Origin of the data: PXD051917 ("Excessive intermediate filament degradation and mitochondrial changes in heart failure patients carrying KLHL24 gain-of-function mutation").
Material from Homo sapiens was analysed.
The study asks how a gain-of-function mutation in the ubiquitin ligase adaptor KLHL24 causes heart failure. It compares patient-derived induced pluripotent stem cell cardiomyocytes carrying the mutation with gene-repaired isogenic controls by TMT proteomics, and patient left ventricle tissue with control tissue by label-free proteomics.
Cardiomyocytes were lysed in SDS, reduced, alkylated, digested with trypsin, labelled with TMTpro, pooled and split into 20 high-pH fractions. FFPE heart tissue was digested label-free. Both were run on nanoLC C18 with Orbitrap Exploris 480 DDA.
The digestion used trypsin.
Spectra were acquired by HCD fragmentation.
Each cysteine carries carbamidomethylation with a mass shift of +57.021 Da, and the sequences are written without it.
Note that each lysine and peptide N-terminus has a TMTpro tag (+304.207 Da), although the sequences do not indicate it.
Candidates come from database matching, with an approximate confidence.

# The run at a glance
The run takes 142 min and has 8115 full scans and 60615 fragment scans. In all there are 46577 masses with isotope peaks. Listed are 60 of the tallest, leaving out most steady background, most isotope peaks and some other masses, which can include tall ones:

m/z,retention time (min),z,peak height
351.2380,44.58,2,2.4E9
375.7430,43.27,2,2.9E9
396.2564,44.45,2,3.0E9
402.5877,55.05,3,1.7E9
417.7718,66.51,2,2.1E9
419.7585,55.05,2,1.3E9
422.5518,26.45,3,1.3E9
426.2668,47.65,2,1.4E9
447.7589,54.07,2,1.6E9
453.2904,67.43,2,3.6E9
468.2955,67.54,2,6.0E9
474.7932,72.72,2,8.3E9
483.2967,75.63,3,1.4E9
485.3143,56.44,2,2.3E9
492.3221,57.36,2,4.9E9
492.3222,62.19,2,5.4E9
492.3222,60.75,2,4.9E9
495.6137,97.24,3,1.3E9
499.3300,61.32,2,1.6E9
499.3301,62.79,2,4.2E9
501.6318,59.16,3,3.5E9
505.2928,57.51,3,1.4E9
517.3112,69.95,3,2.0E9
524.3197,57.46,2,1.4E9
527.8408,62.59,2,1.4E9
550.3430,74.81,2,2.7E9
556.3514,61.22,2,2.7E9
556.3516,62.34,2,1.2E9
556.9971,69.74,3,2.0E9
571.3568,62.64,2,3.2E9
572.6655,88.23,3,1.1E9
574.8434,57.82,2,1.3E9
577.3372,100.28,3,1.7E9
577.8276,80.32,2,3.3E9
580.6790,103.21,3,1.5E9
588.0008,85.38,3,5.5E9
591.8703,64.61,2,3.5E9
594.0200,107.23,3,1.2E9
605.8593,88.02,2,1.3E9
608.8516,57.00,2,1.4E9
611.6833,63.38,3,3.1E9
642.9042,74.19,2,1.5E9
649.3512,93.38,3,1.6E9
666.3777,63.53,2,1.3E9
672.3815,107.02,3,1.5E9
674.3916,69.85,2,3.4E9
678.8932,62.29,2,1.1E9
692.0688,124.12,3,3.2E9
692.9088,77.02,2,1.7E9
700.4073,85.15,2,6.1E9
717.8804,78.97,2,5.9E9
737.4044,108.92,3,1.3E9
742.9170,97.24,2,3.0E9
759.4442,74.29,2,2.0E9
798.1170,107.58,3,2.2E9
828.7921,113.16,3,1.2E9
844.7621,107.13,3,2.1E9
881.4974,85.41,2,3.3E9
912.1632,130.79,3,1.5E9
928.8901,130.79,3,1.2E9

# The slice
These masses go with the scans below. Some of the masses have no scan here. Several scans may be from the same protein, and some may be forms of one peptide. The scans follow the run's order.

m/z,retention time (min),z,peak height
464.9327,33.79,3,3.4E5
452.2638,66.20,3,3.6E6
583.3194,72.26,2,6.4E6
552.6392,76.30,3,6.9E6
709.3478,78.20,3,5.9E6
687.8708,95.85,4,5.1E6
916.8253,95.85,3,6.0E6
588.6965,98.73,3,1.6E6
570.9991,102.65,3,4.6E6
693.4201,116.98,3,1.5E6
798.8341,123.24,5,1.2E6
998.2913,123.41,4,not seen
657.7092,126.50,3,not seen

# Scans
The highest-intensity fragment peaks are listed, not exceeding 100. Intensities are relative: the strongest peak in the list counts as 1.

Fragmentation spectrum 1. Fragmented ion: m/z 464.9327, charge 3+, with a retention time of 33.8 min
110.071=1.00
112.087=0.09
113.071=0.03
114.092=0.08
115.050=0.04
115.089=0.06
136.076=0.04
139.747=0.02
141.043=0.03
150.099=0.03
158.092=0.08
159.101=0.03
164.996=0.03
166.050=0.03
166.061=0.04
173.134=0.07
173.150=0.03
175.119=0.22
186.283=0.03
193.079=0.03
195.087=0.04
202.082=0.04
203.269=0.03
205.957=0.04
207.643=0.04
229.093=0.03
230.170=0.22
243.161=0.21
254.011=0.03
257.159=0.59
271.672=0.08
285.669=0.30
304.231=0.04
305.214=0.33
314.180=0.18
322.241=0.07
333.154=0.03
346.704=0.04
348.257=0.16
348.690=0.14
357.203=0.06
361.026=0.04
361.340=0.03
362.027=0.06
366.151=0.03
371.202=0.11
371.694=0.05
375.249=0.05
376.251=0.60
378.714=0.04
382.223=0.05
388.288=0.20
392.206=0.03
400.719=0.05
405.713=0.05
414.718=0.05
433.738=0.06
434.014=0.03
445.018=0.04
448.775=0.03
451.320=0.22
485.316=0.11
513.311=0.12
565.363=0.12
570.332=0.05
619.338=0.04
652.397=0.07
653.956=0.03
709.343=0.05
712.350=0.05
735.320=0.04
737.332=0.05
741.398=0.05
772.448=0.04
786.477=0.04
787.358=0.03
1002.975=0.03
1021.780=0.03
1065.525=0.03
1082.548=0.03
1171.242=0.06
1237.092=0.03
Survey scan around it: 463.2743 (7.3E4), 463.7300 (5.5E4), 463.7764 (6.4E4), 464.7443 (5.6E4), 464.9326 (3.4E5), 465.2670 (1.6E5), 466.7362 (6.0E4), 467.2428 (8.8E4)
Candidates:
#1 AHGGNSNK, very high, 99%
Protein: C1q-related factor (C1QL1, O75973)
Interpreted peaks: [(451.320, "y(1)"), (565.363, "y(2)"), (652.397, "y(3)"), (376.251, "b(1)"), (513.311, "b(2)"), (257.159, "b(2)++"), (570.332, "b(3)"), (285.669, "b(3)++"), (314.180, "b(4)++"), (741.398, "b(5)"), (371.202, "b(5)++"), (414.718, "b(6)++"), (405.713, "b(6)-H2O++"), (348.257, "a(1)"), (485.316, "a(2)"), (115.050, "int(GG)"), (195.087, "int(HG)"), (202.082, "int(NS)"), (229.093, "int(GGN)"), (366.151, "int(HGGN)"), (110.071, "Imm-H"), (305.214, "whole tag")]

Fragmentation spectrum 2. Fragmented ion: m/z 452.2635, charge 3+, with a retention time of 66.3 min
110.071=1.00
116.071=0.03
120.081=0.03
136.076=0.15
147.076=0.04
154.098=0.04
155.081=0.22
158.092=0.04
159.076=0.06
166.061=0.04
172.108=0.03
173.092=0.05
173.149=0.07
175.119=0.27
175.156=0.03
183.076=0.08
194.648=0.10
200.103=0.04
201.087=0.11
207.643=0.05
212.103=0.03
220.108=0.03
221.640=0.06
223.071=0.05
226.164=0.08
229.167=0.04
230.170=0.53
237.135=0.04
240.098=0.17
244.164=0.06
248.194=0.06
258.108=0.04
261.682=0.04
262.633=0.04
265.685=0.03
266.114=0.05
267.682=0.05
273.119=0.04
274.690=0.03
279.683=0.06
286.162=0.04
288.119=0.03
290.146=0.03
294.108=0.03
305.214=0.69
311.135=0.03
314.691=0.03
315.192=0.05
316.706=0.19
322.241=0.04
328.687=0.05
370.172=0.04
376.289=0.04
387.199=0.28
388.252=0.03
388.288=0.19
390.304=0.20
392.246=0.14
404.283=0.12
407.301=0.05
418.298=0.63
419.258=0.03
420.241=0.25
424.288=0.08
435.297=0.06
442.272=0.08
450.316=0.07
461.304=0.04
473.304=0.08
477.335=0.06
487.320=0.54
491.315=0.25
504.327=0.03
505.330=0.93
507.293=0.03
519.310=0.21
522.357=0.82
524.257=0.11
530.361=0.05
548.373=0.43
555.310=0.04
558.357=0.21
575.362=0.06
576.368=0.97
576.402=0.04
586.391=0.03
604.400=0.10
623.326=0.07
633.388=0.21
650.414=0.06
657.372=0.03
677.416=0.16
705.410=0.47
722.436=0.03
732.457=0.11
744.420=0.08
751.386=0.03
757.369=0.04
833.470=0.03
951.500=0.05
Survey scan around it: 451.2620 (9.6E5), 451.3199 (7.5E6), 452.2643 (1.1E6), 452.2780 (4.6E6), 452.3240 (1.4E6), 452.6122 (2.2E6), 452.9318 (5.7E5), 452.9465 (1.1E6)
Candidates:
#1 VSLQVHPDR, very high, 99%
Protein: DnaJ homolog subfamily C member 9 (DNAJC9, Q8WXX5)
Interpreted peaks: [(175.119, "y(1)"), (290.146, "y(2)"), (387.199, "y(3)"), (524.257, "y(4)"), (262.633, "y(4)++"), (623.326, "y(5)"), (751.386, "y(6)"), (951.500, "y(8)"), (404.283, "b(1)"), (491.315, "b(2)"), (604.400, "b(3)"), (732.457, "b(4)"), (158.092, "y(1)-NH3"), (273.119, "y(2)-NH3"), (370.172, "y(3)-NH3"), (473.304, "b(2)-H2O"), (586.391, "b(3)-H2O"), (376.289, "a(1)"), (576.402, "a(3)"), (110.071, "Imm-H"), (305.214, "whole tag")]
Further peaks fit a co-eluting peptide: LSAEQAK/3 at m/z 452.28, with b(2) 505.330, y(2) 522.357, b(3) 576.368, y(3) 650.414, b(4) 705.410, b(5) 833.470

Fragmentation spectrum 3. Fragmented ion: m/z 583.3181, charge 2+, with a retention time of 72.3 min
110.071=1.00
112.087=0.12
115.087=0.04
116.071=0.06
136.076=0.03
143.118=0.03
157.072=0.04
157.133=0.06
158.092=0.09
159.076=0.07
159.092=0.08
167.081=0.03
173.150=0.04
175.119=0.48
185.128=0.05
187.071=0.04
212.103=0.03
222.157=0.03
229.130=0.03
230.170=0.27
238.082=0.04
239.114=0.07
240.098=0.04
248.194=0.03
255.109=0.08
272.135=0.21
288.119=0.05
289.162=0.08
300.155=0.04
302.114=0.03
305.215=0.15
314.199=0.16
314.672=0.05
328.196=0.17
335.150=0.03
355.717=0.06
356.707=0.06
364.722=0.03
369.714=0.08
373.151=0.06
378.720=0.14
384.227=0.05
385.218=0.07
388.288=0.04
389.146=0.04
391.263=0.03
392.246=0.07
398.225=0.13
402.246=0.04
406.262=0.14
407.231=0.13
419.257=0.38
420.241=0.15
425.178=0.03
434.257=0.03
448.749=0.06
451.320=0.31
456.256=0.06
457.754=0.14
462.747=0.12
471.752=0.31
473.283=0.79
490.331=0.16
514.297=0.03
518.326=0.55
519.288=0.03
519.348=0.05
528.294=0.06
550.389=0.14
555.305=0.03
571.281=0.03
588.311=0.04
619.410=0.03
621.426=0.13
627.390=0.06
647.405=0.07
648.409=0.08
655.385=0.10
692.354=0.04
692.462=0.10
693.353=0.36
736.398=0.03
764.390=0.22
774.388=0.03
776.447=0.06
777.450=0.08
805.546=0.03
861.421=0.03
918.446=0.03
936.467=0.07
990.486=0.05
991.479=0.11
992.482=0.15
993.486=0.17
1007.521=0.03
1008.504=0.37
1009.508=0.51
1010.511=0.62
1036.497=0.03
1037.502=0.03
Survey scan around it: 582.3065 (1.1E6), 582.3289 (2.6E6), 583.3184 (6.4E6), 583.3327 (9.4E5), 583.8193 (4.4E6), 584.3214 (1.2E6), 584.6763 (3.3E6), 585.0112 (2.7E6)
Candidates:
#1 SWDAINR, very high, 99%
Protein: Lysosomal Pro-X carboxypeptidase (PRCP, P42785)
Interpreted peaks: [(175.119, "y(1)"), (289.162, "y(2)"), (402.246, "y(3)"), (473.283, "y(4)"), (588.311, "y(5)"), (774.388, "y(6)"), (392.246, "b(1)"), (693.353, "b(3)"), (764.390, "b(4)"), (158.092, "y(1)-NH3"), (272.135, "y(2)-NH3"), (385.218, "y(3)-NH3"), (456.256, "y(4)-NH3"), (571.281, "y(5)-NH3"), (736.398, "a(4)"), (300.155, "int(DAI)"), (373.151, "int(WDA)"), (112.087, "Imm-R-NH3"), (159.092, "Imm-W"), (305.215, "whole tag")]
Further peaks fit a co-eluting peptide: NVHTGELAAVK/3 at m/z 583.02, with y(1) 451.320, b(2) 518.326, y(2) 550.389, y(3) 621.426, b(3) 655.385, y(4) 692.462, y(5) 805.546

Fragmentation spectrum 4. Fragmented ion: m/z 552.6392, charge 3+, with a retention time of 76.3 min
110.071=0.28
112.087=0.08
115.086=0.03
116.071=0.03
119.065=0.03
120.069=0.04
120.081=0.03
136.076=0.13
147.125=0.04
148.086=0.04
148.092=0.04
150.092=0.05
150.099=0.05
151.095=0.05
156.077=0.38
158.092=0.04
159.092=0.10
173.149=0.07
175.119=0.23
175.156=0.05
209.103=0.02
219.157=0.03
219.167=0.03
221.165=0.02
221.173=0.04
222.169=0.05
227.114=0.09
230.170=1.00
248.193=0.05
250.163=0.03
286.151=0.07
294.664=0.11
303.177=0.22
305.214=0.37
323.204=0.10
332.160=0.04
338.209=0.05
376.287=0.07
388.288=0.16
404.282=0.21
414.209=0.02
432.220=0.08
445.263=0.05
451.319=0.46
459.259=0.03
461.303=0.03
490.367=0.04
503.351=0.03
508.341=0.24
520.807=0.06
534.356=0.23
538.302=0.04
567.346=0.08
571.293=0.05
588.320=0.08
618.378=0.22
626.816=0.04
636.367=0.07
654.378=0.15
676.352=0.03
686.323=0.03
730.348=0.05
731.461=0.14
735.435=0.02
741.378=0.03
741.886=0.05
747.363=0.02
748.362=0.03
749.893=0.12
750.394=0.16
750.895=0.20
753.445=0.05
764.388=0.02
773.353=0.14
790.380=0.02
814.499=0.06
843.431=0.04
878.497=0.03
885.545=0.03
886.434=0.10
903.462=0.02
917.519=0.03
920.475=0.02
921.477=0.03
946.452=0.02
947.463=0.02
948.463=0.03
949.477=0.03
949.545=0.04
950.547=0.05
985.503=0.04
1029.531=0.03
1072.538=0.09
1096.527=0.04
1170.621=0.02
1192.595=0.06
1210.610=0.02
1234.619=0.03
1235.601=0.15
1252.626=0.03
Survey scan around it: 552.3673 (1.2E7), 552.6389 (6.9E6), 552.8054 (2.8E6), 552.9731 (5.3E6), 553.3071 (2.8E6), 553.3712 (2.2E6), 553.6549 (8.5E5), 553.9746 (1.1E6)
Candidates:
#1 VYSVLSDREQR, very high, 99%
Protein: DnaJ homolog subfamily C member 9 (DNAJC9, Q8WXX5)
Interpreted peaks: [(175.119, "y(1)"), (303.177, "y(2)"), (432.220, "y(3)"), (588.320, "y(4)"), (294.664, "y(4)++"), (790.380, "y(6)"), (903.462, "y(7)"), (1252.626, "y(10)"), (626.816, "y(10)++"), (404.282, "b(1)"), (567.346, "b(2)"), (654.378, "b(3)"), (753.445, "b(4)"), (158.092, "y(1)-NH3"), (286.151, "y(2)-NH3"), (414.209, "y(3)-H2O"), (571.293, "y(4)-NH3"), (686.323, "y(5)-NH3"), (773.353, "y(6)-NH3"), (886.434, "y(7)-NH3"), (985.503, "y(8)-NH3"), (1072.538, "y(9)-NH3"), (1234.619, "y(10)-H2O"), (1235.601, "y(10)-NH3"), (636.367, "b(3)-H2O"), (735.435, "b(4)-H2O"), (376.287, "a(1)"), (112.087, "Imm-R-NH3"), (136.076, "Imm-Y"), (305.214, "whole tag")]

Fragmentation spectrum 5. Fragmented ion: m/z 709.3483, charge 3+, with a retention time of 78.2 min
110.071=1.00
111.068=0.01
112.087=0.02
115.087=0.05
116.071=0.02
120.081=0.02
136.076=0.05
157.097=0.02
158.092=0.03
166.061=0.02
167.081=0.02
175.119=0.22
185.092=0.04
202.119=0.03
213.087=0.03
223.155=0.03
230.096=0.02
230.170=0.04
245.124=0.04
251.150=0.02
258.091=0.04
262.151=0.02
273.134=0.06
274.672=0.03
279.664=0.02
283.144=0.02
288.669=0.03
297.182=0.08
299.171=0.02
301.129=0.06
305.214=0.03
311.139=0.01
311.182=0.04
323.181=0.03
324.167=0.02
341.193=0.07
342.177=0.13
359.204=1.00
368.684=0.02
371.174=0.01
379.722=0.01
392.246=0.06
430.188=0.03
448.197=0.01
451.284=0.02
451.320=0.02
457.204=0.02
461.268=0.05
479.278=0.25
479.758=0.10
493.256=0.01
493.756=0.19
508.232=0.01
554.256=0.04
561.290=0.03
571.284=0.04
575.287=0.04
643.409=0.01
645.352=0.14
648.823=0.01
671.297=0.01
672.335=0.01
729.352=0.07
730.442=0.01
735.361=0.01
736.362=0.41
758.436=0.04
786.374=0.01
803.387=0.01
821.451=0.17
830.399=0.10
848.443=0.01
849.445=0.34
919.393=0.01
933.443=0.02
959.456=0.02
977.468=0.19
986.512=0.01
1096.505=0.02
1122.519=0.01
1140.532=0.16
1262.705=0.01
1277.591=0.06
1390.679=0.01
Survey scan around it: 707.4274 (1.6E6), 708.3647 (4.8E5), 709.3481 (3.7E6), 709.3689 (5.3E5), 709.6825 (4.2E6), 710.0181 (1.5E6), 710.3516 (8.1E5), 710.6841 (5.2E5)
Candidates:
#1 SSPCIHYFTGTPDPSR, very high, 99%
Protein: Secernin-1 (SCRN1, Q12765)
Interpreted peaks: [(175.119, "y(1)"), (262.151, "y(2)"), (359.204, "y(3)"), (571.284, "y(5)"), (672.335, "y(6)"), (729.352, "y(7)"), (830.399, "y(8)"), (977.468, "y(9)"), (1140.532, "y(10)"), (1277.591, "y(11)"), (1390.679, "y(12)"), (392.246, "b(1)"), (479.278, "b(2)"), (736.362, "b(4)"), (849.445, "b(5)"), (986.512, "b(6)"), (493.756, "b(6)++"), (575.287, "b(7)++"), (648.823, "b(8)++"), (158.092, "y(1)-NH3"), (245.124, "y(2)-NH3"), (341.193, "y(3)-H2O"), (342.177, "y(3)-NH3"), (457.204, "y(4)-NH3"), (554.256, "y(5)-NH3"), (959.456, "y(9)-H2O"), (1122.519, "y(10)-H2O"), (461.268, "b(2)-H2O"), (451.284, "a(2)"), (821.451, "a(5)"), (157.097, "int(SP-CO)"), (167.081, "int(SP-H2O)"), (185.092, "int(SP)"), (213.087, "int(PD)"), (223.155, "int(IH-CO)"), (230.096, "int(PC-CO)"), (251.150, "int(IH)"), (258.091, "int(PC)"), (273.134, "int(HY-CO)"), (283.144, "int(YF-CO)"), (301.129, "int(HY)"), (311.139, "int(YF)"), (371.174, "int(PCI)"), (448.197, "int(HYF)"), (508.232, "int(PCIH)"), (671.297, "int(PCIHY)"), (110.071, "Imm-H"), (112.087, "Imm-R-NH3"), (120.081, "Imm-F"), (136.076, "Imm-Y"), (305.214, "whole tag")]

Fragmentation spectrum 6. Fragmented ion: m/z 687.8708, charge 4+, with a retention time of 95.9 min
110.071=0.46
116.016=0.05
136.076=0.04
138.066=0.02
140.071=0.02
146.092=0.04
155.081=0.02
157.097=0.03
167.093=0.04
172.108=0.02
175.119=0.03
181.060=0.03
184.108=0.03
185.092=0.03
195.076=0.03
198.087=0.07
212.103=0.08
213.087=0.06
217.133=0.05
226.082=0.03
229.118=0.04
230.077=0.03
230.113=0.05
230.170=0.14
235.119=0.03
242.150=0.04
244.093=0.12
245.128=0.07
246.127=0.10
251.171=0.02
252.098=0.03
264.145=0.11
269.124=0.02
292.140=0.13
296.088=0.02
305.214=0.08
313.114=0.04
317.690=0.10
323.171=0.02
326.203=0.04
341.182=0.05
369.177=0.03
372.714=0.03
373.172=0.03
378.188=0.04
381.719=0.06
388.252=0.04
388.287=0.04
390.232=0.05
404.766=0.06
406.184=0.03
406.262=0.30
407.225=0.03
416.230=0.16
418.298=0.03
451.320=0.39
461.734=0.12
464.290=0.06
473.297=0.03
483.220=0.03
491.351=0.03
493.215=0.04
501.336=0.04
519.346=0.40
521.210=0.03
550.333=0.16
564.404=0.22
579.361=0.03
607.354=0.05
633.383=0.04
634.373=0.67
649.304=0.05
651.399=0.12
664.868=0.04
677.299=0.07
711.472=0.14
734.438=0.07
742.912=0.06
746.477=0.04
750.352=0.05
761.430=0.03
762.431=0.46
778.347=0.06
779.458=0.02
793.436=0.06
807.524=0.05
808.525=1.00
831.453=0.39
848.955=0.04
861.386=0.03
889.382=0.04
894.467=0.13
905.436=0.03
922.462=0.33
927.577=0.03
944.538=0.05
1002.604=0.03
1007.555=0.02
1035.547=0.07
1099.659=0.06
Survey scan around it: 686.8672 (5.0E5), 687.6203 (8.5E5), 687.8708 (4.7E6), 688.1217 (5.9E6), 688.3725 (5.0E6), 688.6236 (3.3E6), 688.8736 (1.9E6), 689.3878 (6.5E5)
Candidates:
#1 TLDQCIQTGVDNPGHPFIK, very high, 99%
Protein: Creatine kinase S-type, mitochondrial (CKMT2, P17540) (or a close relative)
Interpreted peaks: [(451.320, "y(1)"), (564.404, "y(2)"), (711.472, "y(3)"), (808.525, "y(4)"), (404.766, "y(4)++"), (473.297, "y(5)++"), (1002.604, "y(6)"), (1099.659, "y(7)"), (550.333, "y(7)++"), (607.354, "y(8)++"), (664.868, "y(9)++"), (742.912, "y(11)++"), (793.436, "y(12)++"), (406.262, "b(1)"), (519.346, "b(2)"), (634.373, "b(3)"), (762.431, "b(4)"), (922.462, "b(5)"), (1035.547, "b(6)"), (848.955, "y(13)-NH3++"), (501.336, "b(2)-H2O"), (905.436, "b(5)-NH3"), (491.351, "a(2)"), (734.438, "a(4)"), (894.467, "a(5)"), (1007.555, "a(6)"), (155.081, "int(PG)"), (157.097, "int(GV)"), (184.108, "int(NP-CO)"), (212.103, "int(NP)"), (217.133, "int(PF-CO)"), (229.118, "int(LD)"), (230.077, "int(DN)"), (230.113, "int(QT)"), (235.119, "int(HP)"), (242.150, "int(IQ)"), (244.093, "int(DQ)"), (245.128, "int(PF)"), (269.124, "int(NPG)"), (292.140, "int(PGH)"), (373.172, "int(TGVD)"), (406.184, "int(NPGH)"), (110.071, "Imm-H"), (305.214, "whole tag")]

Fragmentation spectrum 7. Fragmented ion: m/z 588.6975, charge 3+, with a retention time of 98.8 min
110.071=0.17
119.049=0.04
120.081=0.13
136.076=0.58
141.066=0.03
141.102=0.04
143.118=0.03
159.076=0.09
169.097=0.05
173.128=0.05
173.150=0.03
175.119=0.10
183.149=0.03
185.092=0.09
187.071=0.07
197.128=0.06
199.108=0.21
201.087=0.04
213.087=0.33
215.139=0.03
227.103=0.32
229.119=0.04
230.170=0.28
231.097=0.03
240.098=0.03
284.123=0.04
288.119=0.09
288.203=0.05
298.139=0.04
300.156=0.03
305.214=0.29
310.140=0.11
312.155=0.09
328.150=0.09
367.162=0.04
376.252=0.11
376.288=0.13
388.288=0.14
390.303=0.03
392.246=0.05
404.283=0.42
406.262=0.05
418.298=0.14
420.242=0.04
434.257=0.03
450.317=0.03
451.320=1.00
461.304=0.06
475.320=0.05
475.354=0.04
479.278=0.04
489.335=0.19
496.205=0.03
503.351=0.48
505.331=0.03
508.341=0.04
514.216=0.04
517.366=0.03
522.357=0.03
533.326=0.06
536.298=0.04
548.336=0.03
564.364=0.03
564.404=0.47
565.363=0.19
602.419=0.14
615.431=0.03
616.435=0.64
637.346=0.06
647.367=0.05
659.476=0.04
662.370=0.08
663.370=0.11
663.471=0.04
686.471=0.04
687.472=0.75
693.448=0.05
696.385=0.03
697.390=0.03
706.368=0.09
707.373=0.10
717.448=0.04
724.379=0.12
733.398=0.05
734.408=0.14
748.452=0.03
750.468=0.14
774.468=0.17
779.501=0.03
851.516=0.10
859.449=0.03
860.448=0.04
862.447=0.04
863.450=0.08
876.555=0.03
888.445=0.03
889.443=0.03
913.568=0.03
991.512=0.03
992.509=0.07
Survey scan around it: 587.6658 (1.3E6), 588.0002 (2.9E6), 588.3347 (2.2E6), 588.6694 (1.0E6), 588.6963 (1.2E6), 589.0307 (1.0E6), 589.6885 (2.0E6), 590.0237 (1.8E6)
Candidates:
#1 VVLAPETGELK, very high, 99%
Protein: Sterol 26-hydroxylase, mitochondrial (CYP27A1, Q02318)
Interpreted peaks: [(451.320, "y(1)"), (564.404, "y(2)"), (693.448, "y(3)"), (750.468, "y(4)"), (851.516, "y(5)"), (404.283, "b(1)"), (503.351, "b(2)"), (616.435, "b(3)"), (687.472, "b(4)"), (913.568, "b(6)"), (376.288, "a(1)"), (475.354, "a(2)"), (659.476, "a(4)"), (288.119, "int(ETG)"), (298.139, "int(APE)"), (300.156, "int(GEL)"), (310.140, "int(PET-H2O)"), (328.150, "int(PET)"), (514.216, "int(PETGE)"), (305.214, "whole tag")]
Further peaks fit a co-eluting peptide: SSGTSYPDVLK/3 at m/z 588.00, with b(2) 479.278, b(3) 536.298, b(4) 637.346, y(3) 663.471, b(5) 724.379

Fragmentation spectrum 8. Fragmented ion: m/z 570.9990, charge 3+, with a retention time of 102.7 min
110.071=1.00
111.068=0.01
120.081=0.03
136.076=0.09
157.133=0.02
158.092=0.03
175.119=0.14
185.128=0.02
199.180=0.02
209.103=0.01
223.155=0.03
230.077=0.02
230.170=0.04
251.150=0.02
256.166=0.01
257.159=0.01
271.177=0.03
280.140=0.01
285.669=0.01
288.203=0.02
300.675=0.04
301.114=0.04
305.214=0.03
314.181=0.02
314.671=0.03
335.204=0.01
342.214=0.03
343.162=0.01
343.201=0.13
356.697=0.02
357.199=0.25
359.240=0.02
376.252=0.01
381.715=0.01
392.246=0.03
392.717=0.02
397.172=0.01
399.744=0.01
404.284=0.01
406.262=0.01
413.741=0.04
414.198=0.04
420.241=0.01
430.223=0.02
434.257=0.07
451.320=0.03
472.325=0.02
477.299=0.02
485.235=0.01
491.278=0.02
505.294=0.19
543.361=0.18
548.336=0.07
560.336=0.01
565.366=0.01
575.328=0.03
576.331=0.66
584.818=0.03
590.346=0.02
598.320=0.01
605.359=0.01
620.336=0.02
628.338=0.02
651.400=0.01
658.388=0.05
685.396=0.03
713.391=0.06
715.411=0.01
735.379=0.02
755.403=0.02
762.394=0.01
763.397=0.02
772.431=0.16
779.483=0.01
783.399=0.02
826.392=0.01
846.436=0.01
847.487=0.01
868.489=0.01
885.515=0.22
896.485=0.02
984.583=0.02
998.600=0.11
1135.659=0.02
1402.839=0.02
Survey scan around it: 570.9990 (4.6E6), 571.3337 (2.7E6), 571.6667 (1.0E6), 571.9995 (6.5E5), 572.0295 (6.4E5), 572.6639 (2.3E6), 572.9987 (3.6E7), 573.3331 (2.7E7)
Candidates:
#1 EAAHLLNDALAIR, very high, 99%
Protein: Kinesin light chain 2 (KLC2, Q9H0B6)
Interpreted peaks: [(175.119, "y(1)"), (288.203, "y(2)"), (359.240, "y(3)"), (472.325, "y(4)"), (543.361, "y(5)"), (658.388, "y(6)"), (772.431, "y(7)"), (885.515, "y(8)"), (998.600, "y(9)"), (1135.659, "y(10)"), (434.257, "b(1)"), (505.294, "b(2)"), (576.331, "b(3)"), (713.391, "b(4)"), (357.199, "b(4)++"), (413.741, "b(5)++"), (584.818, "b(8)++"), (620.336, "b(9)++"), (158.092, "y(1)-NH3"), (271.177, "y(2)-NH3"), (342.214, "y(3)-NH3"), (755.403, "y(7)-NH3"), (868.489, "y(8)-NH3"), (406.262, "a(1)"), (477.299, "a(2)"), (548.336, "a(3)"), (685.396, "a(4)"), (157.133, "int(AL-CO)"), (185.128, "int(AL)"), (209.103, "int(AH)"), (223.155, "int(HL-CO)"), (230.077, "int(ND)"), (251.150, "int(HL)"), (256.166, "int(ALA)"), (280.140, "int(AAH)"), (301.114, "int(NDA)"), (343.162, "int(LND)"), (414.198, "int(LNDA)"), (110.071, "Imm-H"), (305.214, "whole tag")]

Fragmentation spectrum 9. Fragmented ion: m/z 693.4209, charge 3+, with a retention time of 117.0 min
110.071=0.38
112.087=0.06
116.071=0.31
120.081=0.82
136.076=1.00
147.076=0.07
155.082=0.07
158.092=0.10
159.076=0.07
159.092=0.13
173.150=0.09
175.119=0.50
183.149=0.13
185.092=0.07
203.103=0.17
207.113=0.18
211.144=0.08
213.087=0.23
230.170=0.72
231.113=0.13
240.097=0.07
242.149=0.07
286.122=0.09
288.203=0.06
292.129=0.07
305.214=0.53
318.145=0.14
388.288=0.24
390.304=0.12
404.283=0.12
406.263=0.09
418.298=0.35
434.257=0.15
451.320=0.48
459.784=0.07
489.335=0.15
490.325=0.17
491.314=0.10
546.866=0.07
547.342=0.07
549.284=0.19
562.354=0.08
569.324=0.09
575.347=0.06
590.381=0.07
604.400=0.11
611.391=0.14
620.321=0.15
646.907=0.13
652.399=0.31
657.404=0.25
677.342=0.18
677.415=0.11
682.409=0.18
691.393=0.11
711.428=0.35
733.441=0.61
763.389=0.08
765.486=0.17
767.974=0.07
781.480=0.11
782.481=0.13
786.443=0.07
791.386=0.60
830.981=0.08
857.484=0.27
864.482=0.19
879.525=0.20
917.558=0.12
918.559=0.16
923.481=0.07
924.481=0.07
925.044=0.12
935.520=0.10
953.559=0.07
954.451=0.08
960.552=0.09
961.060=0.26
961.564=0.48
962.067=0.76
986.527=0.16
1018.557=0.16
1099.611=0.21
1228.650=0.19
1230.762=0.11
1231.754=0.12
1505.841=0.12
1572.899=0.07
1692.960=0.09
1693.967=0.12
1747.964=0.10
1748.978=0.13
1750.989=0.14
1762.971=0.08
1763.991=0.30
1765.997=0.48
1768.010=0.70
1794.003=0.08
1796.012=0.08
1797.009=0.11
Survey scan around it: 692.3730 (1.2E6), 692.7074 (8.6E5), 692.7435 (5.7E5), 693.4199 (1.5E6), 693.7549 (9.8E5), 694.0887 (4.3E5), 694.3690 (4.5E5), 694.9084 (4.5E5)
Candidates:
#1 IKELEAEIQQLR, very high, 99%
Protein: Protein diaphanous homolog 2 (DIAPH2, O60879)
Interpreted peaks: [(175.119, "y(1)"), (288.203, "y(2)"), (657.404, "y(5)"), (786.443, "y(6)"), (857.484, "y(7)"), (986.527, "y(8)"), (1099.611, "y(9)"), (1228.650, "y(10)"), (830.981, "y(11)++"), (418.298, "b(1)"), (490.325, "b(3)++"), (546.866, "b(4)++"), (611.391, "b(5)++"), (646.907, "b(6)++"), (711.428, "b(7)++"), (767.974, "b(8)++"), (158.092, "y(1)-NH3"), (390.304, "a(1)"), (112.087, "Imm-R-NH3"), (305.214, "whole tag")]

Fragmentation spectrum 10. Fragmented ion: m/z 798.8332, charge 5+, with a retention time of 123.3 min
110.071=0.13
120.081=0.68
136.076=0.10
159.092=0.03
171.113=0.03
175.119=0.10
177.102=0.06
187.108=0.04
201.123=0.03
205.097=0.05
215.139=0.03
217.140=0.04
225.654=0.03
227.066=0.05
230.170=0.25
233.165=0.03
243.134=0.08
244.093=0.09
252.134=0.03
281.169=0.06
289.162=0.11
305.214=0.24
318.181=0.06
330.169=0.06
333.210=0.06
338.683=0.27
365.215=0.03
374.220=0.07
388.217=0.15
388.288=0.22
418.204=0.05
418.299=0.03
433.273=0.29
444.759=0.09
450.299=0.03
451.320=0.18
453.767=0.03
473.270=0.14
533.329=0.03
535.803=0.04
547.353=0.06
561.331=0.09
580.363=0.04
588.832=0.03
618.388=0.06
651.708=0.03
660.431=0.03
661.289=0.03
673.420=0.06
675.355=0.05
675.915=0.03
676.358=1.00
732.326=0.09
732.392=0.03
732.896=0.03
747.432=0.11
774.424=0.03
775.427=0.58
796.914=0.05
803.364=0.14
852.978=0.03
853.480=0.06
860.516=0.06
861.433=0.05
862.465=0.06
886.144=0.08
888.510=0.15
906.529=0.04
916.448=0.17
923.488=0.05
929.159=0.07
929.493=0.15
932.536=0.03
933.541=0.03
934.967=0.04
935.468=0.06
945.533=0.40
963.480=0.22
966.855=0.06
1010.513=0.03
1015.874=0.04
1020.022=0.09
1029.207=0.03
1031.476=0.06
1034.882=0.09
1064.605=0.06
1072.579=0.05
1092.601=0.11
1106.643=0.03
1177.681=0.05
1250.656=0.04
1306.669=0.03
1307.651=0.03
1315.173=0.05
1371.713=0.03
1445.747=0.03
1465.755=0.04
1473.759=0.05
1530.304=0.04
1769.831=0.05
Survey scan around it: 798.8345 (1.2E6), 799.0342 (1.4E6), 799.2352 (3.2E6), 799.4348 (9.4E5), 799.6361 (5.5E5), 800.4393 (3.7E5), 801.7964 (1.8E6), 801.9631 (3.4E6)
Candidates:
#1 QQDVLGFLEANKIGFEEKDIAANEENR, very high, 99%
Protein: Adapter SH3BGRL (SH3BGRL, O75368)
Interpreted peaks: [(175.119, "y(1)"), (289.162, "y(2)"), (418.204, "y(3)"), (661.289, "y(5)"), (732.326, "y(6)"), (803.364, "y(7)"), (916.448, "y(8)"), (1031.476, "y(9)"), (732.392, "y(10)++"), (796.914, "y(11)++"), (861.433, "y(12)++"), (934.967, "y(13)++"), (963.480, "y(14)++"), (1020.022, "y(15)++"), (862.465, "y(17)+++"), (886.144, "y(18)+++"), (929.159, "y(19)+++"), (966.855, "y(20)+++"), (1015.874, "y(21)+++"), (1034.882, "y(22)+++"), (1072.579, "y(23)+++"), (433.273, "b(1)"), (561.331, "b(2)"), (676.358, "b(3)"), (775.427, "b(4)"), (888.510, "b(5)"), (945.533, "b(6)"), (1092.601, "b(7)"), (747.432, "a(4)"), (860.516, "a(5)"), (1064.605, "a(7)"), (171.113, "int(LG)"), (177.102, "int(GF-CO)"), (205.097, "int(GF)"), (215.139, "int(LE-CO)"), (243.134, "int(LE)"), (244.093, "int(QD)"), (318.181, "int(LGF)"), (547.353, "int(NK)"), (618.388, "int(ANK)"), (120.081, "Imm-F"), (305.214, "whole tag"), (732.896, "y(10)++ isotope"), (929.493, "y(19)+++ isotope"), (935.468, "y(13)++ isotope")]

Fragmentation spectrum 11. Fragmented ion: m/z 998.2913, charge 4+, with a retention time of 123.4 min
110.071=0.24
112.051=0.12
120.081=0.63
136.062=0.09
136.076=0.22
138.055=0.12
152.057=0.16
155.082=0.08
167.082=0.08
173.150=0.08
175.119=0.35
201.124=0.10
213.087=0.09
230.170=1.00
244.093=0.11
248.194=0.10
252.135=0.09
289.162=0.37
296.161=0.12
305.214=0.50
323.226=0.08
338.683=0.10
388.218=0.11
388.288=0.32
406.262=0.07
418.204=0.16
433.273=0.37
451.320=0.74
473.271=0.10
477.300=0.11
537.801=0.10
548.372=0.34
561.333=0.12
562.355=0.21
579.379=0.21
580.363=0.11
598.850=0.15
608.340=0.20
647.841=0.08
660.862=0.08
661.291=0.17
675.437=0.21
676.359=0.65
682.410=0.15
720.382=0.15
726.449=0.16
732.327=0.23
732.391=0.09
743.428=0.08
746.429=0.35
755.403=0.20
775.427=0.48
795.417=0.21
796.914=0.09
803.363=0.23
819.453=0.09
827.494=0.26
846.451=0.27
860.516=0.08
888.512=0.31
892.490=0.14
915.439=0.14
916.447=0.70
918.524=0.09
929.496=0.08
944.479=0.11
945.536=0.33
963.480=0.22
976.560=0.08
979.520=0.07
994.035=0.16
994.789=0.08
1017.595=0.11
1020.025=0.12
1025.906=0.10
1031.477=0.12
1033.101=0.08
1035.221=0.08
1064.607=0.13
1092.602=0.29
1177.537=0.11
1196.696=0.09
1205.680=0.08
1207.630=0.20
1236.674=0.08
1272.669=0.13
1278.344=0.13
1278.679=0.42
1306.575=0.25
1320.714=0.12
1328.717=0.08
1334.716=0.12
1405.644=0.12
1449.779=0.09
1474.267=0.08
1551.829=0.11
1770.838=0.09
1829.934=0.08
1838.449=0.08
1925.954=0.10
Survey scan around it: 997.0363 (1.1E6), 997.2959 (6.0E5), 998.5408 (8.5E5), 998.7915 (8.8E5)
The same neutral mass as scan 10, in a different charge state and at about the same time. Shared peaks include that scan's y(6), y(7), y(8), y(9), y(10)++, y(11)++, y(14)++ and y(15)++.
Candidates:
#1 QQDVLGFLEANKIGFEEKDIAANEENR, very high, 99%
Protein: Adapter SH3BGRL (SH3BGRL, O75368)
Interpreted peaks: [(175.119, "y(1)"), (289.162, "y(2)"), (418.204, "y(3)"), (661.291, "y(5)"), (732.327, "y(6)"), (803.363, "y(7)"), (916.447, "y(8)"), (1031.477, "y(9)"), (732.391, "y(10)++"), (796.914, "y(11)++"), (1925.954, "y(14)"), (963.480, "y(14)++"), (1020.025, "y(15)++"), (1328.717, "y(18)++"), (1449.779, "y(20)++"), (1551.829, "y(22)++"), (433.273, "b(1)"), (561.333, "b(2)"), (676.359, "b(3)"), (775.427, "b(4)"), (888.512, "b(5)"), (945.536, "b(6)"), (1092.602, "b(7)"), (1205.680, "b(8)"), (1334.716, "b(9)"), (976.560, "b(12)++"), (1033.101, "b(13)++"), (860.516, "a(5)"), (1064.607, "a(7)"), (994.035, "precursor-NH3++++"), (120.081, "Imm-F"), (305.214, "whole tag")]

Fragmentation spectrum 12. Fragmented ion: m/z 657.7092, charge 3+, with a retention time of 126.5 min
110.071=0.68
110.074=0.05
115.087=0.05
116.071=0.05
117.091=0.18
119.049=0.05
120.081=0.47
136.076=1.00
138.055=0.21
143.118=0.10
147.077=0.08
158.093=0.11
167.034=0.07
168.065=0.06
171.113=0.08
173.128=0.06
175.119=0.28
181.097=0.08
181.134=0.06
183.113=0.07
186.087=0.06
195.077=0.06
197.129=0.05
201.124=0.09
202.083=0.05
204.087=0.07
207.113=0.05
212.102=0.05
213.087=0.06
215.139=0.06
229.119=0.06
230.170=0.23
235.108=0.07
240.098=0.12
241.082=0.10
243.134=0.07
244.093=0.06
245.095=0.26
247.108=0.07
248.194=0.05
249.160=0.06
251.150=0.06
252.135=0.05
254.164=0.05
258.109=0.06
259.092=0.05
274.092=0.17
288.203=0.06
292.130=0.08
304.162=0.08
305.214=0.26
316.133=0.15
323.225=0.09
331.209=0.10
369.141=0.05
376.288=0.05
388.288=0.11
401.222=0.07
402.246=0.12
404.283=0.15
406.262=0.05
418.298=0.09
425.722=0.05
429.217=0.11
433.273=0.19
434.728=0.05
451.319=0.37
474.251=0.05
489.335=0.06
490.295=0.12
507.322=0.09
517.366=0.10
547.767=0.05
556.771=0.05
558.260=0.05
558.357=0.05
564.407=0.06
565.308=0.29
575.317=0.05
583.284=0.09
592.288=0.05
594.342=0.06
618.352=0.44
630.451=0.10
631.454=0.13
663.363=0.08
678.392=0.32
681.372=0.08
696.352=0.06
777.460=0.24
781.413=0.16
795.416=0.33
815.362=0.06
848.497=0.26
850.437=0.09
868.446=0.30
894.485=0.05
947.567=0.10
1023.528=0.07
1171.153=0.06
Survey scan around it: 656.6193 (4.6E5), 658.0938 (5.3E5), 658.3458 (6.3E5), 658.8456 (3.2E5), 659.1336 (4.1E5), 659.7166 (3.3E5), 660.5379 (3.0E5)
Candidates: not identified
Several fragments fit a peptide of similar m/z: QGQYSPM(ox)AIEEQVAVIYAGVR/4 at m/z 658.10, with y(1) 175.119, y(3) 331.209, y(4) 402.246, b(2) 490.295, y(5) 565.308, b(3) 618.352, y(6) 678.392, y(7) 777.460, b(4) 781.413, y(8) 848.497, b(5) 868.446, y(9) 947.567

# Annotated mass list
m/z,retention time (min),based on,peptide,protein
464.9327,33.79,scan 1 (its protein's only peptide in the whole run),AHGGNSNK,C1QL1 (rests on one peptide)
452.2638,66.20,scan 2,VSLQVHPDR,DNAJC9
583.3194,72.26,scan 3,SWDAINR,PRCP
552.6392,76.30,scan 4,VYSVLSDREQR,DNAJC9
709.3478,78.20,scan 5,SSPCIHYFTGTPDPSR,SCRN1
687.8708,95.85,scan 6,TLDQCIQTGVDNPGHPFIK,CKMT2 (or a close relative)
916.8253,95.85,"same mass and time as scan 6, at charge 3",TLDQCIQTGVDNPGHPFIK,CKMT2 (or a close relative)
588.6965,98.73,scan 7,VVLAPETGELK,CYP27A1
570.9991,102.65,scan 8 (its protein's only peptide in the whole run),EAAHLLNDALAIR,KLC2 (rests on one peptide)
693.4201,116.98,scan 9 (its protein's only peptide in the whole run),IKELEAEIQQLR,DIAPH2 (rests on one peptide)
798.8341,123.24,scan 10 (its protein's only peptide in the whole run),QQDVLGFLEANKIGFEEKDIAANEENR,SH3BGRL (rests on one peptide)
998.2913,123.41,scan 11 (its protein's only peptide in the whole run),QQDVLGFLEANKIGFEEKDIAANEENR,SH3BGRL (rests on one peptide)
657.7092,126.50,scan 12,no label,-

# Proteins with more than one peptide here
- Scans 2 and 4: 2 peptides of DnaJ homolog subfamily C member 9 (DNAJC9, Q8WXX5). These scans cover residues 38-46 and 65-75 of its 260 residues.